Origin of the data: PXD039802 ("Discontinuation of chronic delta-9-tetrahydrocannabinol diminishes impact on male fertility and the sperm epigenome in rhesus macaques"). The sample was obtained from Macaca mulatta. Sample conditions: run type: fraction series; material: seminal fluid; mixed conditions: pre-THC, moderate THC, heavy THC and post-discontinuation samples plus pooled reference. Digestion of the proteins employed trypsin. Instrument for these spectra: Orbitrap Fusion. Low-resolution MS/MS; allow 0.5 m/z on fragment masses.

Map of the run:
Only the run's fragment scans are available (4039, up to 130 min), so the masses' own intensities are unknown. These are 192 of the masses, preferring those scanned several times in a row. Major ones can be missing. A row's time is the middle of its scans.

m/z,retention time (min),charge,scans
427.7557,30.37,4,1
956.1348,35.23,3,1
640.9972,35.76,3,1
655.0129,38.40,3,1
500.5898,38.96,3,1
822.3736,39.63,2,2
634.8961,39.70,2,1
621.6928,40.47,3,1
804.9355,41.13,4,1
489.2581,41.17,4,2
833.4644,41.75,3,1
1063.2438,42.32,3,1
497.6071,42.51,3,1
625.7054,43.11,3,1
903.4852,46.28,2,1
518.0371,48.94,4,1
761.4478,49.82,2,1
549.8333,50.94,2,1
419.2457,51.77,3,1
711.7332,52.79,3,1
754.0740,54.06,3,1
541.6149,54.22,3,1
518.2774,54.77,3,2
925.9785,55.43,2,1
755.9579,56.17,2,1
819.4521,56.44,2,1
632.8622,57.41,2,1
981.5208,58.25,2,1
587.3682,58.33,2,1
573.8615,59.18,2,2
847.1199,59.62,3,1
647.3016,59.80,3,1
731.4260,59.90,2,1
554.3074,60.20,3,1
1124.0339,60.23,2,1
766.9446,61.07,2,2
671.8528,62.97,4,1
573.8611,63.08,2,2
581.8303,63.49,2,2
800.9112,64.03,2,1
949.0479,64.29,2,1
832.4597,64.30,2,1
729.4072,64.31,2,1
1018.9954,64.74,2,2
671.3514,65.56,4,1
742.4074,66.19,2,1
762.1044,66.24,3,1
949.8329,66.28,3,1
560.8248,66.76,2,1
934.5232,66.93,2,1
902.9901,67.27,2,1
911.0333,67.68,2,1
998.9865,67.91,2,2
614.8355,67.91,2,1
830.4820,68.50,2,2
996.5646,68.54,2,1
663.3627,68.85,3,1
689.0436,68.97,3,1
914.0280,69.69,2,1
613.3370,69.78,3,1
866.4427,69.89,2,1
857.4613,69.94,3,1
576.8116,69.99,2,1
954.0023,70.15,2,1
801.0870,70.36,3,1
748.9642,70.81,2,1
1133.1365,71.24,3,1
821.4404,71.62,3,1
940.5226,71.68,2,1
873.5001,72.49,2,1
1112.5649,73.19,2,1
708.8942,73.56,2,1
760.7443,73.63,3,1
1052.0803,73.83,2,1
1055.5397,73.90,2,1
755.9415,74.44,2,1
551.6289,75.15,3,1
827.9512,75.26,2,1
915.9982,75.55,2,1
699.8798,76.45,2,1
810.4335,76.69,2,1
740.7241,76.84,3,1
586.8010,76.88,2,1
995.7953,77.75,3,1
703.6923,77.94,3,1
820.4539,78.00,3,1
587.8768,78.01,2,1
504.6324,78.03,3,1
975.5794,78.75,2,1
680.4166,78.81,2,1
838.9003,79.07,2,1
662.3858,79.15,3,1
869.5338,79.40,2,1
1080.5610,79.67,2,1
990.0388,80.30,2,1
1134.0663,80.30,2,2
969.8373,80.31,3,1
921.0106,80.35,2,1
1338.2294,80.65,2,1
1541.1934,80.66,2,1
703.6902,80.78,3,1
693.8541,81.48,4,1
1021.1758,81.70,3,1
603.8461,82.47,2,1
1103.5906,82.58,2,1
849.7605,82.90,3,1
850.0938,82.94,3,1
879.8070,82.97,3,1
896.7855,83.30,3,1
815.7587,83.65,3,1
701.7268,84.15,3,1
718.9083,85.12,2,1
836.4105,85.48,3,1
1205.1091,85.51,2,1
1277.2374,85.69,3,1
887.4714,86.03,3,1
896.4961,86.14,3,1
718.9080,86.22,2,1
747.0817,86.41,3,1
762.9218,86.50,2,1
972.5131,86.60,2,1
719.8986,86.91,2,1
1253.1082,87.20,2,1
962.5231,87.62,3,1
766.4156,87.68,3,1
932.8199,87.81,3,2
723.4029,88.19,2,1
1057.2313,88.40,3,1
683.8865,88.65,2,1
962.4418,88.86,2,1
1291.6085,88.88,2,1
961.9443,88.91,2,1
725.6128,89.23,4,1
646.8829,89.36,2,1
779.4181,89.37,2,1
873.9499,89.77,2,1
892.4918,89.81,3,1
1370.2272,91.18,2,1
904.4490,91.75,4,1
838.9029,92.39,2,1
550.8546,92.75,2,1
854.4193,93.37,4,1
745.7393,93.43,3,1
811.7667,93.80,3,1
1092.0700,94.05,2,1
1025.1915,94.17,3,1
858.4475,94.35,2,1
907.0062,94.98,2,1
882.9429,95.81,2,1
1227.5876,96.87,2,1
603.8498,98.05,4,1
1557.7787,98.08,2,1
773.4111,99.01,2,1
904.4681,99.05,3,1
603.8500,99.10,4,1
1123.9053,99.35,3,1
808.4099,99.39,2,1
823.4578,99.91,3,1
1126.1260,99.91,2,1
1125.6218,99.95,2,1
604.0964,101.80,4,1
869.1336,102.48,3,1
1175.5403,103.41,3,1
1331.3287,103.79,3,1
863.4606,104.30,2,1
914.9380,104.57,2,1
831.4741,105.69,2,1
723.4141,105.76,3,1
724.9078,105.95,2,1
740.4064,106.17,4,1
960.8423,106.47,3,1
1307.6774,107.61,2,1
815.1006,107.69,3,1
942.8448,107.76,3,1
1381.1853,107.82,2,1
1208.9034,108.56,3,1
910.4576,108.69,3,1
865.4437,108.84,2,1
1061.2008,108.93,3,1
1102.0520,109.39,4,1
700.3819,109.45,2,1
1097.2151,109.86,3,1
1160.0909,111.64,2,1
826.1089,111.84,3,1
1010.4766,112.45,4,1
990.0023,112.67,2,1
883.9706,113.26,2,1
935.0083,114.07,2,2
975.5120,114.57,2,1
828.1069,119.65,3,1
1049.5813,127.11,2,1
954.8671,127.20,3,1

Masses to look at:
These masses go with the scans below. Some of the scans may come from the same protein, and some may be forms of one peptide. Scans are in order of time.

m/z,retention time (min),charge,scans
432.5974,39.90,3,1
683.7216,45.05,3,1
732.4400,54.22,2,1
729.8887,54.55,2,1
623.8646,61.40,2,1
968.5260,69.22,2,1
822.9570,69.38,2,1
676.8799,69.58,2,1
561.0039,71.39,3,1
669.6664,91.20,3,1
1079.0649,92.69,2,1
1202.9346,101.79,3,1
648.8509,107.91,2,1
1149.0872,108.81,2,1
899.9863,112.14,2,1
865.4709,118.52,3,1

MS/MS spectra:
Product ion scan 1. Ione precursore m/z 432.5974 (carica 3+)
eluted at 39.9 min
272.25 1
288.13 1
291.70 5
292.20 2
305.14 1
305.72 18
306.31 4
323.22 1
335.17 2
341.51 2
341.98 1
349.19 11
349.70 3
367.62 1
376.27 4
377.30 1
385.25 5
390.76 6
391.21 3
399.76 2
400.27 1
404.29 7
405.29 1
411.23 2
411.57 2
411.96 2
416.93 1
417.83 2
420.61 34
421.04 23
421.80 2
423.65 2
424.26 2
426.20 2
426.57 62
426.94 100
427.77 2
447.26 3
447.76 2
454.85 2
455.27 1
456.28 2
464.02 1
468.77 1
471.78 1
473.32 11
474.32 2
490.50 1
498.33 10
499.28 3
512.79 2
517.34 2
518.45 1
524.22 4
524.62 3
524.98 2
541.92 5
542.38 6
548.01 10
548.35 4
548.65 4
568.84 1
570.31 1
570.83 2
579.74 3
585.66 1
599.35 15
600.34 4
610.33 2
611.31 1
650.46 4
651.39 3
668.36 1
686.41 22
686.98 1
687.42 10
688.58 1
What it could be:
1) [TMTpro]-APHSTILPR - 0.99
Ions assigned: 426.94 -> prec-H2O 3+, 686.41 -> y6, 305.72 -> b3 2+, 599.35 -> y5, 473.32 -> b2, 349.19 -> b4 2+, 498.33 -> y4, 385.25 -> y3, 600.34 -> y5 M+1, 376.27 -> b1, 499.28 -> y4 M+1, 610.33 -> b3, 399.76 -> b5 2+, 474.32 -> b2 M+1, 611.31 -> b3 M+1, 377.30 -> b1 M+1

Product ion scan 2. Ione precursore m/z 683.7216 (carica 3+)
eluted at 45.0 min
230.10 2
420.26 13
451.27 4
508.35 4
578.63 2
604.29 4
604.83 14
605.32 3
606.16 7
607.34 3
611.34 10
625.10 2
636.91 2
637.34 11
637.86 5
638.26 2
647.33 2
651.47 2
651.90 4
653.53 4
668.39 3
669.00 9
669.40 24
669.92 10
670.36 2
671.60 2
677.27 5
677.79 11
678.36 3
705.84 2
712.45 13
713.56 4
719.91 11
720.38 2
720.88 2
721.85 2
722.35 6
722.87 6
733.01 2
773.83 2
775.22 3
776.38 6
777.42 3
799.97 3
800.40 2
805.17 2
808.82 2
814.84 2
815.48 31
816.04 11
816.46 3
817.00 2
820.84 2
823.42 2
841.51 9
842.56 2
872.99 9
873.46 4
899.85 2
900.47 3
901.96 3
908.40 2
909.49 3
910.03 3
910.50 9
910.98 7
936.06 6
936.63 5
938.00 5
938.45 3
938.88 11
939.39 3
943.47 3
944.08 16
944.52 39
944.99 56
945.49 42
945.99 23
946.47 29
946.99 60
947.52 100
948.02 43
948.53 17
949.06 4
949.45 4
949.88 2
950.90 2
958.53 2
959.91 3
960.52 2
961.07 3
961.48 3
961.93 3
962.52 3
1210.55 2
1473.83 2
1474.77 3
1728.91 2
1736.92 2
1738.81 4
What it could be:
1) [TMTpro]-DGEAVK[TMTpro]ETC[Carbamidomethyl]K[TMTpro] - 0.99
Ions assigned: 815.48 -> y9 2+, 669.40 -> b7 2+, 604.83 -> b6 2+, 420.26 -> b1, 712.45 -> y3, 677.79 -> prec-H2O 3+, 719.91 -> b8 2+, 637.34 -> y5 2+, 611.34 -> y2, 841.51 -> y4, 776.38 -> b5, 677.27 -> b4, 451.27 -> y1, 799.97 -> b9 2+, 777.42 -> b5 M+1, 823.42 -> y4-H2O, 842.56 -> y4 M+1

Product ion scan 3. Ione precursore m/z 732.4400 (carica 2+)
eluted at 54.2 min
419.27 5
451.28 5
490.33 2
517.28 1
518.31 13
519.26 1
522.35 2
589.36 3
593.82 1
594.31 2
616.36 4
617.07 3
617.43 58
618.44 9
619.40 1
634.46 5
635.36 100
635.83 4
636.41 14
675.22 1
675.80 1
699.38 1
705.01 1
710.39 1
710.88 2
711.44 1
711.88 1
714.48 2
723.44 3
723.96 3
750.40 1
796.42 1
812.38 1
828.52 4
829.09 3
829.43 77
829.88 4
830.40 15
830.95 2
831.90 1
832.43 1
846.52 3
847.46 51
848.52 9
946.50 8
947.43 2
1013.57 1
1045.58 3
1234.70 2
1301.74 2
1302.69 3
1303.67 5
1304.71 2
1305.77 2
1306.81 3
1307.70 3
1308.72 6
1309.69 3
What it could be:
1) [TMTpro]-NVVPDPSK[TMTpro] - 0.99
Ions assigned: 635.36 -> y3, 829.43 -> b5, 617.43 -> b3, 847.46 -> y5, 518.31 -> b2, 618.44 -> b3 M+1, 848.52 -> y5 M+1, 946.50 -> y6, 419.27 -> b1, 451.28 -> y1, 589.36 -> a3, 1045.58 -> y7, 723.44 -> prec-H2O 2+, 490.33 -> a2, 947.43 -> y6 M+1, 1013.57 -> b7, 519.26 -> b2 M+1

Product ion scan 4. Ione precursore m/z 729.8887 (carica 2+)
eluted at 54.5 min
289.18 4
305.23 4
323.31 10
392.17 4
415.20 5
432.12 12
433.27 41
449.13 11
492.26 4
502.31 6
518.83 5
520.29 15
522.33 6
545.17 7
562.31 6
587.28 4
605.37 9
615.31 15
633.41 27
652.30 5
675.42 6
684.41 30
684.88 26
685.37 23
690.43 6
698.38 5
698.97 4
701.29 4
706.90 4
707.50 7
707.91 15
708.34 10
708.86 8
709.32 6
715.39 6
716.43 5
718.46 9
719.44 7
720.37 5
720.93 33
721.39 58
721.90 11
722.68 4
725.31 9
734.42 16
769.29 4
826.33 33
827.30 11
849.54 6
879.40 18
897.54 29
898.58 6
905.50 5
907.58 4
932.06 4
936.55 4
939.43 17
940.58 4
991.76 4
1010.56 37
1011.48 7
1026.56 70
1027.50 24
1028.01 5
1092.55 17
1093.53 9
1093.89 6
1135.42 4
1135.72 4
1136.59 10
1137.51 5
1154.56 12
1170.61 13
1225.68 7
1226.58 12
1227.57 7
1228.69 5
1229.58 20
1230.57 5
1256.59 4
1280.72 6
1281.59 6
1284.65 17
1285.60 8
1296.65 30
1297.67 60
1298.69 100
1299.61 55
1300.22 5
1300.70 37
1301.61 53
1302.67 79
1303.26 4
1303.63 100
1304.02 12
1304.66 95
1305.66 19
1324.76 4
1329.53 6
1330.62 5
What it could be:
1) [TMTpro]-QSITYLC[Carbamidomethyl]NR - 0.99
Ions assigned: 1026.56 -> y8, 433.27 -> b1, 1010.56 -> b6, 720.93 -> prec-H2O 2+, 826.33 -> y6, 897.54 -> b5, 633.41 -> b3, 1027.50 -> y8 M+1, 879.40 -> b5-H2O, 1284.65 -> b8, 939.43 -> y7, 734.42 -> b4, 615.31 -> b3-H2O, 520.29 -> b2, 1170.61 -> b7, 432.12 -> y3-NH3, 449.13 -> y3, 827.30 -> y6 M+1, 708.34 -> y5-NH3, 725.31 -> y5, 605.37 -> a3, 1285.60 -> b8 M+1, 1011.48 -> b6 M+1, 545.17 -> y4-NH3, 502.31 -> b2-H2O, 898.58 -> b5 M+1, 562.31 -> y4, 492.26 -> a2, 289.18 -> y2, 940.58 -> y7 M+1

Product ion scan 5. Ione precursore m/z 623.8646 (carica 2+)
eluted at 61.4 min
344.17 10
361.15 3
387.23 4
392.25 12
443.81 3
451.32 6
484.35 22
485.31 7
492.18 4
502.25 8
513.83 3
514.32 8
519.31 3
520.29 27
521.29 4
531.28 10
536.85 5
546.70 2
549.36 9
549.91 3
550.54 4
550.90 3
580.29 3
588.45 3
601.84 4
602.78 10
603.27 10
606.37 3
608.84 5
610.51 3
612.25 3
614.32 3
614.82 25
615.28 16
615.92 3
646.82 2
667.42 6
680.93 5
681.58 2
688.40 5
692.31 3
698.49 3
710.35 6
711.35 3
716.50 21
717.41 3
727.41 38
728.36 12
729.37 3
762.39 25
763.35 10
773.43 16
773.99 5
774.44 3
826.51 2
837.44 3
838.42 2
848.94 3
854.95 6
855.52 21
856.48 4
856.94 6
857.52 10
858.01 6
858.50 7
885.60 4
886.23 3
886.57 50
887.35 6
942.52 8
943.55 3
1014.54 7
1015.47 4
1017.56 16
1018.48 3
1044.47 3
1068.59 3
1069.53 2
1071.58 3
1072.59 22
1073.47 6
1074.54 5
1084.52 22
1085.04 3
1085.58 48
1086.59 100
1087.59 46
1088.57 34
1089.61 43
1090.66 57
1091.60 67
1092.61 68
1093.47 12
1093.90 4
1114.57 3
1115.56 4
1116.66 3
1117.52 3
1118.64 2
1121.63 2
What it could be:
1) [TMTpro]-SQPVGLWR - 0.99
Ions assigned: 886.57 -> b6, 727.41 -> y6, 520.29 -> b2, 614.82 -> prec-H2O 2+, 1072.59 -> b7, 716.50 -> b4, 855.52 -> y7, 773.43 -> b5, 392.25 -> b1, 728.36 -> y6 M+1, 531.28 -> y4, 344.17 -> y2-NH3, 514.32 -> y4-NH3, 502.25 -> b2-H2O, 1073.47 -> b7 M+1, 710.35 -> y6-NH3, 856.48 -> y7 M+1, 521.29 -> b2 M+1, 361.15 -> y2, 717.41 -> b4 M+1, 711.35 -> y6-NH3 M+1, 698.49 -> b4-H2O

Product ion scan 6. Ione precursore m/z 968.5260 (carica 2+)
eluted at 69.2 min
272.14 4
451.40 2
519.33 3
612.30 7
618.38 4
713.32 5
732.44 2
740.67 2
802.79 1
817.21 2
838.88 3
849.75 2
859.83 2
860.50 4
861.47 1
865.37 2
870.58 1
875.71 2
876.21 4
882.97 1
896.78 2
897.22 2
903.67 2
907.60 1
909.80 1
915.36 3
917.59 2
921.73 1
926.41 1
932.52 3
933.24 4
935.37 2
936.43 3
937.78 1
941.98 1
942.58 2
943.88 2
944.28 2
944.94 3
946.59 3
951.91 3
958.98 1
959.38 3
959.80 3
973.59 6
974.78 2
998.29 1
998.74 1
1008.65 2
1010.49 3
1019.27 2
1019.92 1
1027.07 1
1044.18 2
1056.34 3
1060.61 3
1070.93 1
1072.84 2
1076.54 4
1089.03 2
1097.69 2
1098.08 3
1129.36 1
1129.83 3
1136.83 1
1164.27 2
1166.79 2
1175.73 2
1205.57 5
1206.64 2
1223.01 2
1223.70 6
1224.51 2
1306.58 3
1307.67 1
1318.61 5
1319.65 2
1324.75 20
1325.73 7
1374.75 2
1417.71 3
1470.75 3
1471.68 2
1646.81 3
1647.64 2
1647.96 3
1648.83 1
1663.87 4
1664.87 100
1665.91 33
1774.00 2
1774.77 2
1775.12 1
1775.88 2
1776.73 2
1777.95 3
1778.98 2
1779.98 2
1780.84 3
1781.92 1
What it could be:
1) [TMTpro]-TIVNQISYTPQDPR - 0.99
Ions assigned: 1664.87 -> b12, 1665.91 -> b12 M+1, 1324.75 -> b9, 1325.73 -> b9 M+1, 612.30 -> y5, 1223.70 -> b8, 973.59 -> b6, 1318.61 -> y11, 713.32 -> y6, 272.14 -> y2, 618.38 -> b3, 860.50 -> b5, 1076.54 -> y9, 1647.96 -> b12-NH3, 519.33 -> b2, 1060.61 -> b7, 1646.81 -> b12-H2O, 1417.71 -> y12, 974.78 -> b6 M+1, 1647.64 -> b12-H2O M+1, 1319.65 -> y11 M+1, 1224.51 -> b8 M+1, 1648.83 -> b12-NH3 M+1, 861.47 -> b5 M+1

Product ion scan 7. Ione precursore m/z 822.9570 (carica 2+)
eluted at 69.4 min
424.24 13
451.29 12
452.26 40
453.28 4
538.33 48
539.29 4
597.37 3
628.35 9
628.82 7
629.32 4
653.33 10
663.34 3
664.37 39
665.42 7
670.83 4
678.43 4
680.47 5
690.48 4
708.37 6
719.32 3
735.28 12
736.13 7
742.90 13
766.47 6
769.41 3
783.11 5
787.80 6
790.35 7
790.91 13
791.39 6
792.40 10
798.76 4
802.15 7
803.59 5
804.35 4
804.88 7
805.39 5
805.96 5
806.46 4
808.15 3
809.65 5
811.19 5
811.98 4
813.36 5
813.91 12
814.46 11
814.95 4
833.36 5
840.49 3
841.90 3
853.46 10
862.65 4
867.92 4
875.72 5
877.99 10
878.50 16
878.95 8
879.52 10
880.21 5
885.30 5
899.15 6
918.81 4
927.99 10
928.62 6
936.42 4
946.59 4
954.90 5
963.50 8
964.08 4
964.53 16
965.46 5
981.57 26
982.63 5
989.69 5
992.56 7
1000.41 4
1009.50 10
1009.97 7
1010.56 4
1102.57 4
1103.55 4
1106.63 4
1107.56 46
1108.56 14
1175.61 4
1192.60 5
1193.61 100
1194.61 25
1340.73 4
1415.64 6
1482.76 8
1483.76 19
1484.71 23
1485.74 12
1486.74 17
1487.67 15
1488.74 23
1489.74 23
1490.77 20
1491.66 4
What it could be:
1) [TMTpro]-FPDQSLDSK[TMTpro] - 0.99
Ions assigned: 1193.61 -> y8, 538.33 -> y2, 1107.56 -> b7, 452.26 -> b1, 664.37 -> b3, 981.57 -> y6, 1194.61 -> b8, 964.53 -> y6-NH3 or a6, 1108.56 -> b7 M+1, 424.24 -> a1, 813.91 -> prec-H2O 2+, 451.29 -> y1, 653.33 -> y3, 853.46 -> y5, 792.40 -> b4, 963.50 -> y6-H2O, 992.56 -> b6, 665.42 -> b3 M+1, 766.47 -> y4, 982.63 -> y6 M+1, 539.29 -> y2 M+1, 1175.61 -> y8-H2O, 453.28 -> b1 M+1

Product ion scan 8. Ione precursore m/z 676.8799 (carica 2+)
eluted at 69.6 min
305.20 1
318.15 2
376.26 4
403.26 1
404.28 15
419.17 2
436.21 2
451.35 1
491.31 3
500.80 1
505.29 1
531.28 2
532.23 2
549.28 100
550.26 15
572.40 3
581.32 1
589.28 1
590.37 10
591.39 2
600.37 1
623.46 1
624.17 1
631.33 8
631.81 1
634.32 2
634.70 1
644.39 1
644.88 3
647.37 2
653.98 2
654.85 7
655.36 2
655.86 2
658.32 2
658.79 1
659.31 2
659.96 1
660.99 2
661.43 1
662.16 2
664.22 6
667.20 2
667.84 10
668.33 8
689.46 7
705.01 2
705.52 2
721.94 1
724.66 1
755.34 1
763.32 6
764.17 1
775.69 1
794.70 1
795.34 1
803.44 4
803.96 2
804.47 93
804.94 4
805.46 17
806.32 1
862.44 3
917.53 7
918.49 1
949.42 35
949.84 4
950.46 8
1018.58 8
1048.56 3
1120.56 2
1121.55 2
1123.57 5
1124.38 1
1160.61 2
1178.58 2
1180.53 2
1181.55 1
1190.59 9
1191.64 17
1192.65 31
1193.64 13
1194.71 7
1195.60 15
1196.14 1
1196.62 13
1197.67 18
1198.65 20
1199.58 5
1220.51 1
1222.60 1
What it could be: no peptide assigned

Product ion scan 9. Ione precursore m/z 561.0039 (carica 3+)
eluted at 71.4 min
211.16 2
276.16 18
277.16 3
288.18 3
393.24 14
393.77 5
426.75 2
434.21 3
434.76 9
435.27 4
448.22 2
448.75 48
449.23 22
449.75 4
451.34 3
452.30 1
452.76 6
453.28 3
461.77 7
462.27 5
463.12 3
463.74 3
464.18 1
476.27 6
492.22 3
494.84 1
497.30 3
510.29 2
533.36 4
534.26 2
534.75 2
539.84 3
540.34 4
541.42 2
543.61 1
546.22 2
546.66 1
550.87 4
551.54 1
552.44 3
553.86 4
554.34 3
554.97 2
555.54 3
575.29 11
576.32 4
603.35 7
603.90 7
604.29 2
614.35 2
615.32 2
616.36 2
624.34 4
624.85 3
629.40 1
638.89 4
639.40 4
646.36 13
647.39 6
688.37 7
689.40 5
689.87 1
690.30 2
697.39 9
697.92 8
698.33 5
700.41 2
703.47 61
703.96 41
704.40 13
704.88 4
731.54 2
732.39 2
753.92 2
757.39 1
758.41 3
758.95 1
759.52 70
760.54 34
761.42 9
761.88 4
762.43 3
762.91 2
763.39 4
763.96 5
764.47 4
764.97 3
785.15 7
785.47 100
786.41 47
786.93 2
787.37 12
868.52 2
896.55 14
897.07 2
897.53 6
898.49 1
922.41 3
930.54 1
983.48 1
What it could be:
1) [TMTpro]-EVLLHPLVAETR - 0.99
Ions assigned: 785.47 -> y7, 759.52 -> b4, 703.47 -> b10 2+, 448.75 -> b5 2+, 786.41 -> y7 M+1, 760.54 -> b4 M+1, 276.16 -> y2, 896.55 -> b5, 393.24 -> y7 2+, 646.36 -> b3, 575.29 -> y5, 688.37 -> y6, 461.77 -> y8 2+, 603.35 -> b8 2+, 476.27 -> y4, 647.39 -> b3 M+1, 638.89 -> b9 2+, 576.32 -> y5 M+1, 553.86 -> b7 2+, 624.34 -> y11 2+, 533.36 -> b2, 434.21 -> b1, 922.41 -> y8, 497.30 -> b6 2+, 753.92 -> b11 2+

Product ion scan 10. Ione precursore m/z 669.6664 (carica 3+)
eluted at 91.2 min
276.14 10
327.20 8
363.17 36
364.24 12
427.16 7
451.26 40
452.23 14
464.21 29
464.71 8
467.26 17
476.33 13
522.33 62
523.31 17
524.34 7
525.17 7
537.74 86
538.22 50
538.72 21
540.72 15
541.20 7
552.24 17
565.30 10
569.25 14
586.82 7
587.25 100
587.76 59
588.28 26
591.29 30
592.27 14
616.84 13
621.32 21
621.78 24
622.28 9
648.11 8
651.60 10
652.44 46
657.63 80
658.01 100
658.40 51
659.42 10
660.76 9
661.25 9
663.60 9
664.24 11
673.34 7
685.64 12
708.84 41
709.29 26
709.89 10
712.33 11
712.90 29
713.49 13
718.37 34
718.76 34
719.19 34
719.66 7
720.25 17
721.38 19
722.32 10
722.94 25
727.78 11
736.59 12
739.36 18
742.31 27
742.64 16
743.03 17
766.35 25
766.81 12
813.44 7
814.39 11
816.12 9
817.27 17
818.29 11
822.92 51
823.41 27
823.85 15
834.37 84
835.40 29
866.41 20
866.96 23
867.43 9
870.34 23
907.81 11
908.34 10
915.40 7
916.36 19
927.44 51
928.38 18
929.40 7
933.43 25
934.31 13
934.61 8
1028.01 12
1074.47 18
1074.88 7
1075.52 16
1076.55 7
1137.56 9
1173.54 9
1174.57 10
What it could be:
1) [TMTpro]-FAESMGFVNEDLSTR - 0.99
Ions assigned: 587.25 -> b8 2+, 537.74 -> b7 2+, 834.37 -> y7, 927.44 -> b6, 822.92 -> b12 2+, 652.44 -> b3, 708.84 -> b10 2+, 363.17 -> y3, 591.29 -> y5, 835.40 -> y7 M+1, 933.43 -> y8, 766.35 -> b11 2+, 870.34 -> b5, 866.41 -> b13 2+, 721.38 -> b4-H2O, 928.38 -> b6 M+1, 1074.47 -> b7, 739.36 -> b4, 467.26 -> y8 2+, 743.03 -> y13 2+, 540.72 -> y9 2+, 569.25 -> y10 2+, 592.27 -> y5 M+1, 934.31 -> y8 M+1, 476.33 -> y4, 364.24 -> y3 M+1, 276.14 -> y2, 722.32 -> b4-H2O M+1, 1137.56 -> y10, 1173.54 -> b8, 915.40 -> y8-H2O

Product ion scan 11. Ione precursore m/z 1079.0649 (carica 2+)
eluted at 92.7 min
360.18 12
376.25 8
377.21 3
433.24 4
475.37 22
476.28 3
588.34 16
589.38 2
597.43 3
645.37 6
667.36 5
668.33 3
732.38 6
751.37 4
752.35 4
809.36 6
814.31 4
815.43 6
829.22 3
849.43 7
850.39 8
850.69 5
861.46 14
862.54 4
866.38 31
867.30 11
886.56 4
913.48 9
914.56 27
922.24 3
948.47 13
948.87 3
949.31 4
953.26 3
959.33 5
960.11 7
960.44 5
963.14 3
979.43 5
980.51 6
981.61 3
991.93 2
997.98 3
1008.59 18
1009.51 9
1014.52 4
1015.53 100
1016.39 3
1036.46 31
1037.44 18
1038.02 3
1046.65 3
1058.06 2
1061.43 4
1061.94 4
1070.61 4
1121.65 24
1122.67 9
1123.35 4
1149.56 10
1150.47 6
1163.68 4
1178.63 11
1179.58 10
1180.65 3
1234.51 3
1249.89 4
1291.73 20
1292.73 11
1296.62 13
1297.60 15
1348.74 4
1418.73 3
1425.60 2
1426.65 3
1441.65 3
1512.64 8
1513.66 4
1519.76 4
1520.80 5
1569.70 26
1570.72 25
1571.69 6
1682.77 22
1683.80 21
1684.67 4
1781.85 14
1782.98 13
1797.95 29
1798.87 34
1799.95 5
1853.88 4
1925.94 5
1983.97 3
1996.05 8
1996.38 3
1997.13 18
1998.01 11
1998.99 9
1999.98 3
What it could be:
1) [TMTpro]-AVIGSEFIGIGGNYDGAGR - 0.99
Ions assigned: 1798.87 -> b15 M+1, 866.38 -> y9, 1036.46 -> y11, 1797.95 -> b15, 1569.70 -> y16, 1570.72 -> y16 M+1, 1121.65 -> b8, 1682.77 -> y17, 475.37 -> b2, 1683.80 -> y17 M+1, 1291.73 -> b10, 1037.44 -> y11 M+1, 1008.59 -> b7, 588.34 -> b3, 1781.85 -> y18, 861.46 -> b6, 1296.62 -> y13, 1782.98 -> y18 M+1, 360.18 -> y4, 1178.63 -> b9, 1292.73 -> b10 M+1, 867.30 -> y9 M+1, 1149.56 -> y12, 1179.58 -> b9 M+1, 1009.51 -> b7 M+1, 1122.67 -> b8 M+1, 1512.64 -> y15, 376.25 -> b1, 1150.47 -> y12 M+1, 645.37 -> b4, 732.38 -> b5, 809.36 -> y8, 980.51 -> a7, 979.43 -> y10, 1925.94 -> b17, 1520.80 -> b13 M+1, 1519.76 -> b13, 862.54 -> b6 M+1, 1513.66 -> y15 M+1, 752.35 -> y7, 1348.74 -> b11, 476.28 -> b2 M+1, 1425.60 -> y14, 589.38 -> b3 M+1

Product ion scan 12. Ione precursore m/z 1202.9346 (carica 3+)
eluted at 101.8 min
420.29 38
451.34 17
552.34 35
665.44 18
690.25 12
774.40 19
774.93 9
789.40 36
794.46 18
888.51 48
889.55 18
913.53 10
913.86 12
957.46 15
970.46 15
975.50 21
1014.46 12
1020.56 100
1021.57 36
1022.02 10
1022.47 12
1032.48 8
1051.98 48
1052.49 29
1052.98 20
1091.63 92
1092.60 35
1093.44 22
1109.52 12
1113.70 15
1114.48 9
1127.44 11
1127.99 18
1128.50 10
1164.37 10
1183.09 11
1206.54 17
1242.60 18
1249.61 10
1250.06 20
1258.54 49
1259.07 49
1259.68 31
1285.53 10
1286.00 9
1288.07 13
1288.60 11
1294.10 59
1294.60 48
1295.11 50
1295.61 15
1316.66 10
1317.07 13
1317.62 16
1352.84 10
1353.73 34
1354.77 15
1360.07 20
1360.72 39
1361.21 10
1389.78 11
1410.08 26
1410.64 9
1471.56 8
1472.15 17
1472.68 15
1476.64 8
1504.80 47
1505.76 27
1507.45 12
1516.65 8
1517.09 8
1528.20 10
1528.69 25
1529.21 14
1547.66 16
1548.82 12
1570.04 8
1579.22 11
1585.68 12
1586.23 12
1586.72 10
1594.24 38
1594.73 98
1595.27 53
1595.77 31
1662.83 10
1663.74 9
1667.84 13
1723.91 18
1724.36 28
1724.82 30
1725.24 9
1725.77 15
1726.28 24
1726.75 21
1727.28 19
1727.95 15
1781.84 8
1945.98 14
What it could be: unassigned

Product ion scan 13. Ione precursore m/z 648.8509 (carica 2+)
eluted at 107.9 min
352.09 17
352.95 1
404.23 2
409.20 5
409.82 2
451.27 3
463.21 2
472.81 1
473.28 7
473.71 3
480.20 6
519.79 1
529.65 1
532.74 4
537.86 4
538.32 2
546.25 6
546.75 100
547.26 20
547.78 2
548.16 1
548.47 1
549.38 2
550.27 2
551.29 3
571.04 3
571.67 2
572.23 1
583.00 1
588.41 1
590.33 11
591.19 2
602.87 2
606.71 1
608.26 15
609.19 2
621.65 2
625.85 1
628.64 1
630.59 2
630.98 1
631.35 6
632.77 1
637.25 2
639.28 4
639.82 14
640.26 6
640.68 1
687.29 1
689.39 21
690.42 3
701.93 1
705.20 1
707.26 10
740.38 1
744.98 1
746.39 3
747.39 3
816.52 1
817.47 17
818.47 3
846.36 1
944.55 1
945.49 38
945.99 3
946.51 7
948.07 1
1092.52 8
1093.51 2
What it could be:
1) [TMTpro]-DGLVGAQFW - 0.99
Ions assigned: 945.49 -> b7, 689.39 -> b4, 352.09 -> y2, 817.47 -> b6, 608.26 -> y5, 639.82 -> prec-H2O 2+, 590.33 -> b3, 707.26 -> y6, 1092.52 -> b8, 480.20 -> y3, 746.39 -> b5, 690.42 -> b4 M+1, 551.29 -> y4, 818.47 -> b6 M+1, 609.19 -> y5 M+1, 1093.51 -> b8 M+1, 352.95 -> y2 M+1

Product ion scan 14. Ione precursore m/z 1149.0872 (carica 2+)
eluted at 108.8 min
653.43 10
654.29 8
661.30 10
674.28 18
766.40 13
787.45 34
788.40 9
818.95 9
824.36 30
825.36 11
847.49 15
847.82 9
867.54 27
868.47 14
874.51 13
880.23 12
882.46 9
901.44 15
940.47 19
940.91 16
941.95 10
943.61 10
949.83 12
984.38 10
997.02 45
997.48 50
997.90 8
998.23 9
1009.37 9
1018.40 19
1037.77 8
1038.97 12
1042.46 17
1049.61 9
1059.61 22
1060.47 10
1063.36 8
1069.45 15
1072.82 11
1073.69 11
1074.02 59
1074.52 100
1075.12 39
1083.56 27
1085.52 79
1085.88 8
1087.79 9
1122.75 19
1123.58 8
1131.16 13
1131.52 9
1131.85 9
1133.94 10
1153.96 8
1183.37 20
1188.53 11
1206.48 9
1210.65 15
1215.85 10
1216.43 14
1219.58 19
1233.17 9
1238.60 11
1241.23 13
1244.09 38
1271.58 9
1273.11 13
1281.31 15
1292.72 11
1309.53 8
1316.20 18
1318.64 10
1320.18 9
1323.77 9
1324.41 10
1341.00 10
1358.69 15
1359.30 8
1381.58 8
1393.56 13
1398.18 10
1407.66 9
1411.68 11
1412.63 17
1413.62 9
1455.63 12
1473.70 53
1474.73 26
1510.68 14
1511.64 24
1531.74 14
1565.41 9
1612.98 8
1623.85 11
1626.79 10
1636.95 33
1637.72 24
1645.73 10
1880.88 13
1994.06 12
What it could be:
1) [TMTpro]-GAQIISGQEEGVYGWITAN - 0.80
2) anything else - 0.20
Ions assigned: 1473.70 -> b12, 787.45 -> b5, 1636.95 -> b13, 824.36 -> y7, 1474.73 -> b12 M+1, 1059.61 -> b8, 674.28 -> b4, 1042.46 -> b8-NH3, 1510.68 -> y14, 874.51 -> b6, 1238.60 -> y11, 1623.85 -> y15, 1188.53 -> b9, 825.36 -> y7 M+1, 661.30 -> y6, 1060.47 -> b8 M+1, 788.40 -> b5 M+1

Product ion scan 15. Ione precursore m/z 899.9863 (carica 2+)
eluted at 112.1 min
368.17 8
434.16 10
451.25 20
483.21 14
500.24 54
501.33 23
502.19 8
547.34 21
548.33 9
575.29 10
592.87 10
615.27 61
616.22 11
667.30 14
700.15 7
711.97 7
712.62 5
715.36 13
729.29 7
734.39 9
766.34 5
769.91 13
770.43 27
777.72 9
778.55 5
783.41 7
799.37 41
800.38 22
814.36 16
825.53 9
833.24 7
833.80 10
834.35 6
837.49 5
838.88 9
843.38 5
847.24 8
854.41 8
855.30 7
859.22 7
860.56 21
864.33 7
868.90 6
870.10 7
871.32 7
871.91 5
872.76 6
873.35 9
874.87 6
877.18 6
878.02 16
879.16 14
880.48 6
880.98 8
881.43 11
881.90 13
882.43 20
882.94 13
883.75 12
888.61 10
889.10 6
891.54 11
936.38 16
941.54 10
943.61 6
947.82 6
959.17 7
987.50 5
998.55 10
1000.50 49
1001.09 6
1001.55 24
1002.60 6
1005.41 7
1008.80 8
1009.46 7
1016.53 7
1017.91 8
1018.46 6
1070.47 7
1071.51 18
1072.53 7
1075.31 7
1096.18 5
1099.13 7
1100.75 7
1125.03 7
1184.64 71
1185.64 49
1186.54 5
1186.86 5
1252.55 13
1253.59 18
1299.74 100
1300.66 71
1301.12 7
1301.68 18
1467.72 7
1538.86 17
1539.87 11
What it could be:
1) [TMTpro]-EIPAWVALDPAAQN - 0.99
Ions assigned: 1299.74 -> b9, 1184.64 -> b8, 1300.66 -> b9 M+1, 615.27 -> y6, 500.24 -> y5, 1185.64 -> b8 M+1, 1000.50 -> b6, 799.37 -> y8, 501.33 -> y5 M+1, 800.38 -> y8 M+1, 547.34 -> b2, 1071.51 -> b7, 1538.86 -> b12, 483.21 -> y5-NH3, 1252.55 -> y12, 715.36 -> b4, 1539.87 -> b12 M+1, 616.22 -> y6 M+1, 881.43 -> y9-NH3, 434.16 -> b1, 548.33 -> b2 M+1, 1467.72 -> b11, 1072.53 -> b7 M+1, 880.48 -> y9-H2O

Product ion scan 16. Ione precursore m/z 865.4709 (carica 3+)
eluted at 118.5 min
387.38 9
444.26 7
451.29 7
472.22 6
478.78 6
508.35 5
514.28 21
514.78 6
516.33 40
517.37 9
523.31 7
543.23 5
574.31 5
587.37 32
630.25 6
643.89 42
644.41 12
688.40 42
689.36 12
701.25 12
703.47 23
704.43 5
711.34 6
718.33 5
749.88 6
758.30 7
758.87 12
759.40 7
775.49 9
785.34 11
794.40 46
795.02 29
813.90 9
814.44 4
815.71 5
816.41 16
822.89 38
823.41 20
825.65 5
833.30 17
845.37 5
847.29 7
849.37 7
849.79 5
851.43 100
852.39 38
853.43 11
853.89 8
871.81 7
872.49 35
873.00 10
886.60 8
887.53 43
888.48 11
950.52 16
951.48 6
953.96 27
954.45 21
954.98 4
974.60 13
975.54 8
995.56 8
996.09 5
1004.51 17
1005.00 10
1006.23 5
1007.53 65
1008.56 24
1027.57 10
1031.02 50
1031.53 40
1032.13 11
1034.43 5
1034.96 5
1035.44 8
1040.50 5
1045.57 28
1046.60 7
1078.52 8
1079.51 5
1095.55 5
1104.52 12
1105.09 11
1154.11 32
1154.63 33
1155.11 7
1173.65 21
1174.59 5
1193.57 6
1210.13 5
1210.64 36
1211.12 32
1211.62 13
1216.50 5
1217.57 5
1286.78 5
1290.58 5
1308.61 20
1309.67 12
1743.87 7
What it could be:
1) [TMTpro]-GVLELASAQLDDAGVYTAEVIR - 0.99
Ions assigned: 851.43 -> y7, 1007.53 -> y9, 1031.02 -> b18-H2O 2+, 794.40 -> b13 2+, 887.53 -> b6, 688.40 -> y6, 643.89 -> b10 2+, 516.33 -> y4, 852.39 -> y7 M+1, 822.89 -> b14 2+, 1210.64 -> b21 2+, 872.49 -> b15 2+, 587.37 -> y5, 1154.11 -> b20 2+, 1045.57 -> b8, 953.96 -> b16 2+, 1008.56 -> y9 M+1, 703.47 -> b4, 1173.65 -> b9, 1308.61 -> y12, 1004.51 -> b17 2+, 950.52 -> y8, 816.41 -> b5, 974.60 -> b7, 1309.67 -> y12 M+1, 1104.52 -> b19 2+, 701.25 -> b11 2+, 758.87 -> b12 2+, 689.36 -> y6 M+1, 785.34 -> b13-H2O 2+, 888.48 -> b6 M+1, 1027.57 -> b8-H2O, 387.38 -> y3, 517.37 -> y4 M+1, 775.49 -> y14 2+, 813.90 -> b14-H2O 2+, 995.56 -> b17-H2O 2+, 1078.52 -> y10, 975.54 -> b7 M+1, 1743.87 -> b15, 1046.60 -> b8 M+1, 1193.57 -> y11, 711.34 -> y13 2+, 951.48 -> y8 M+1, 749.88 -> b12-H2O 2+, 574.31 -> b3, 1174.59 -> b9 M+1, 1286.78 -> b10, 704.43 -> b4 M+1, 1079.51 -> y10 M+1, 1095.55 -> b19-H2O 2+, 845.37 -> y16-H2O 2+, 1290.58 -> y12-H2O

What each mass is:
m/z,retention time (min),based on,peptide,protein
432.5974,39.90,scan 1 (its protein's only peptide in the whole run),[TMTpro]-APHSTILPR,Interferon induced transmembrane protein 3 (A0A5F7ZFV2) (rests on one peptide)
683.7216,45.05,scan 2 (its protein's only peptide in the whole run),[TMTpro]-DGEAVK[TMTpro]ETC[Carbamidomethyl]K[TMTpro],DEFB118 (rests on one peptide)
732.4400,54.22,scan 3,[TMTpro]-NVVPDPSK[TMTpro],Aspartylglucosaminidase (G7MSC8)
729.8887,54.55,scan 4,[TMTpro]-QSITYLC[Carbamidomethyl]NR,CD55
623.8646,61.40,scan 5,[TMTpro]-SQPVGLWR,AZGP1
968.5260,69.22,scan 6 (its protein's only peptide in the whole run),[TMTpro]-TIVNQISYTPQDPR,NADSYN1 (rests on one peptide)
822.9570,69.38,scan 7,[TMTpro]-FPDQSLDSK[TMTpro],VSIG10L
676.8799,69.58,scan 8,unlabelled,-
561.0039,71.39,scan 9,[TMTpro]-EVLLHPLVAETR,VSIG10L
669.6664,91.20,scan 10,[TMTpro]-FAESMGFVNEDLSTR,Aspartylglucosaminidase (G7MSC8)
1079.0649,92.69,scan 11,[TMTpro]-AVIGSEFIGIGGNYDGAGR,DPEP3
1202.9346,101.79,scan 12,unlabelled,-
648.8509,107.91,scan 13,[TMTpro]-DGLVGAQFW,DPEP3
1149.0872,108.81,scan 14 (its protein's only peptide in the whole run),[TMTpro]-GAQIISGQEEGVYGWITAN (uncertain),"ENTPD3, if the peptide is right (rests on one peptide)"
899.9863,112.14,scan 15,[TMTpro]-EIPAWVALDPAAQN,AZGP1
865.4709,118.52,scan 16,[TMTpro]-GVLELASAQLDDAGVYTAEVIR,VSIG10L

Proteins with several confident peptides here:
- Scans 3 and 10: 2 peptides of Aspartylglucosaminidase (EGK_16258, G7MSC8). These scans cover residues 135-149 and 170-177 of its 347 residues.
- Scans 5 and 15: 2 peptides of Zinc-alpha-2-glycoprotein (AZGP1, F6YWS9). These scans cover residues 68-75 and 150-163 of its 322 residues.
- Scans 7, 9 and 16: 3 peptides of V-set and immunoglobulin domain containing 10 like (VSIG10L, F7DFE6). These scans cover residues 126-134, 326-347 and 645-656 of its 999 residues.
- Scans 11 and 13: 2 peptides of Dipeptidase 3 (DPEP3, F7G4B9). These scans cover residues 157-165 and 372-390 of its 513 residues.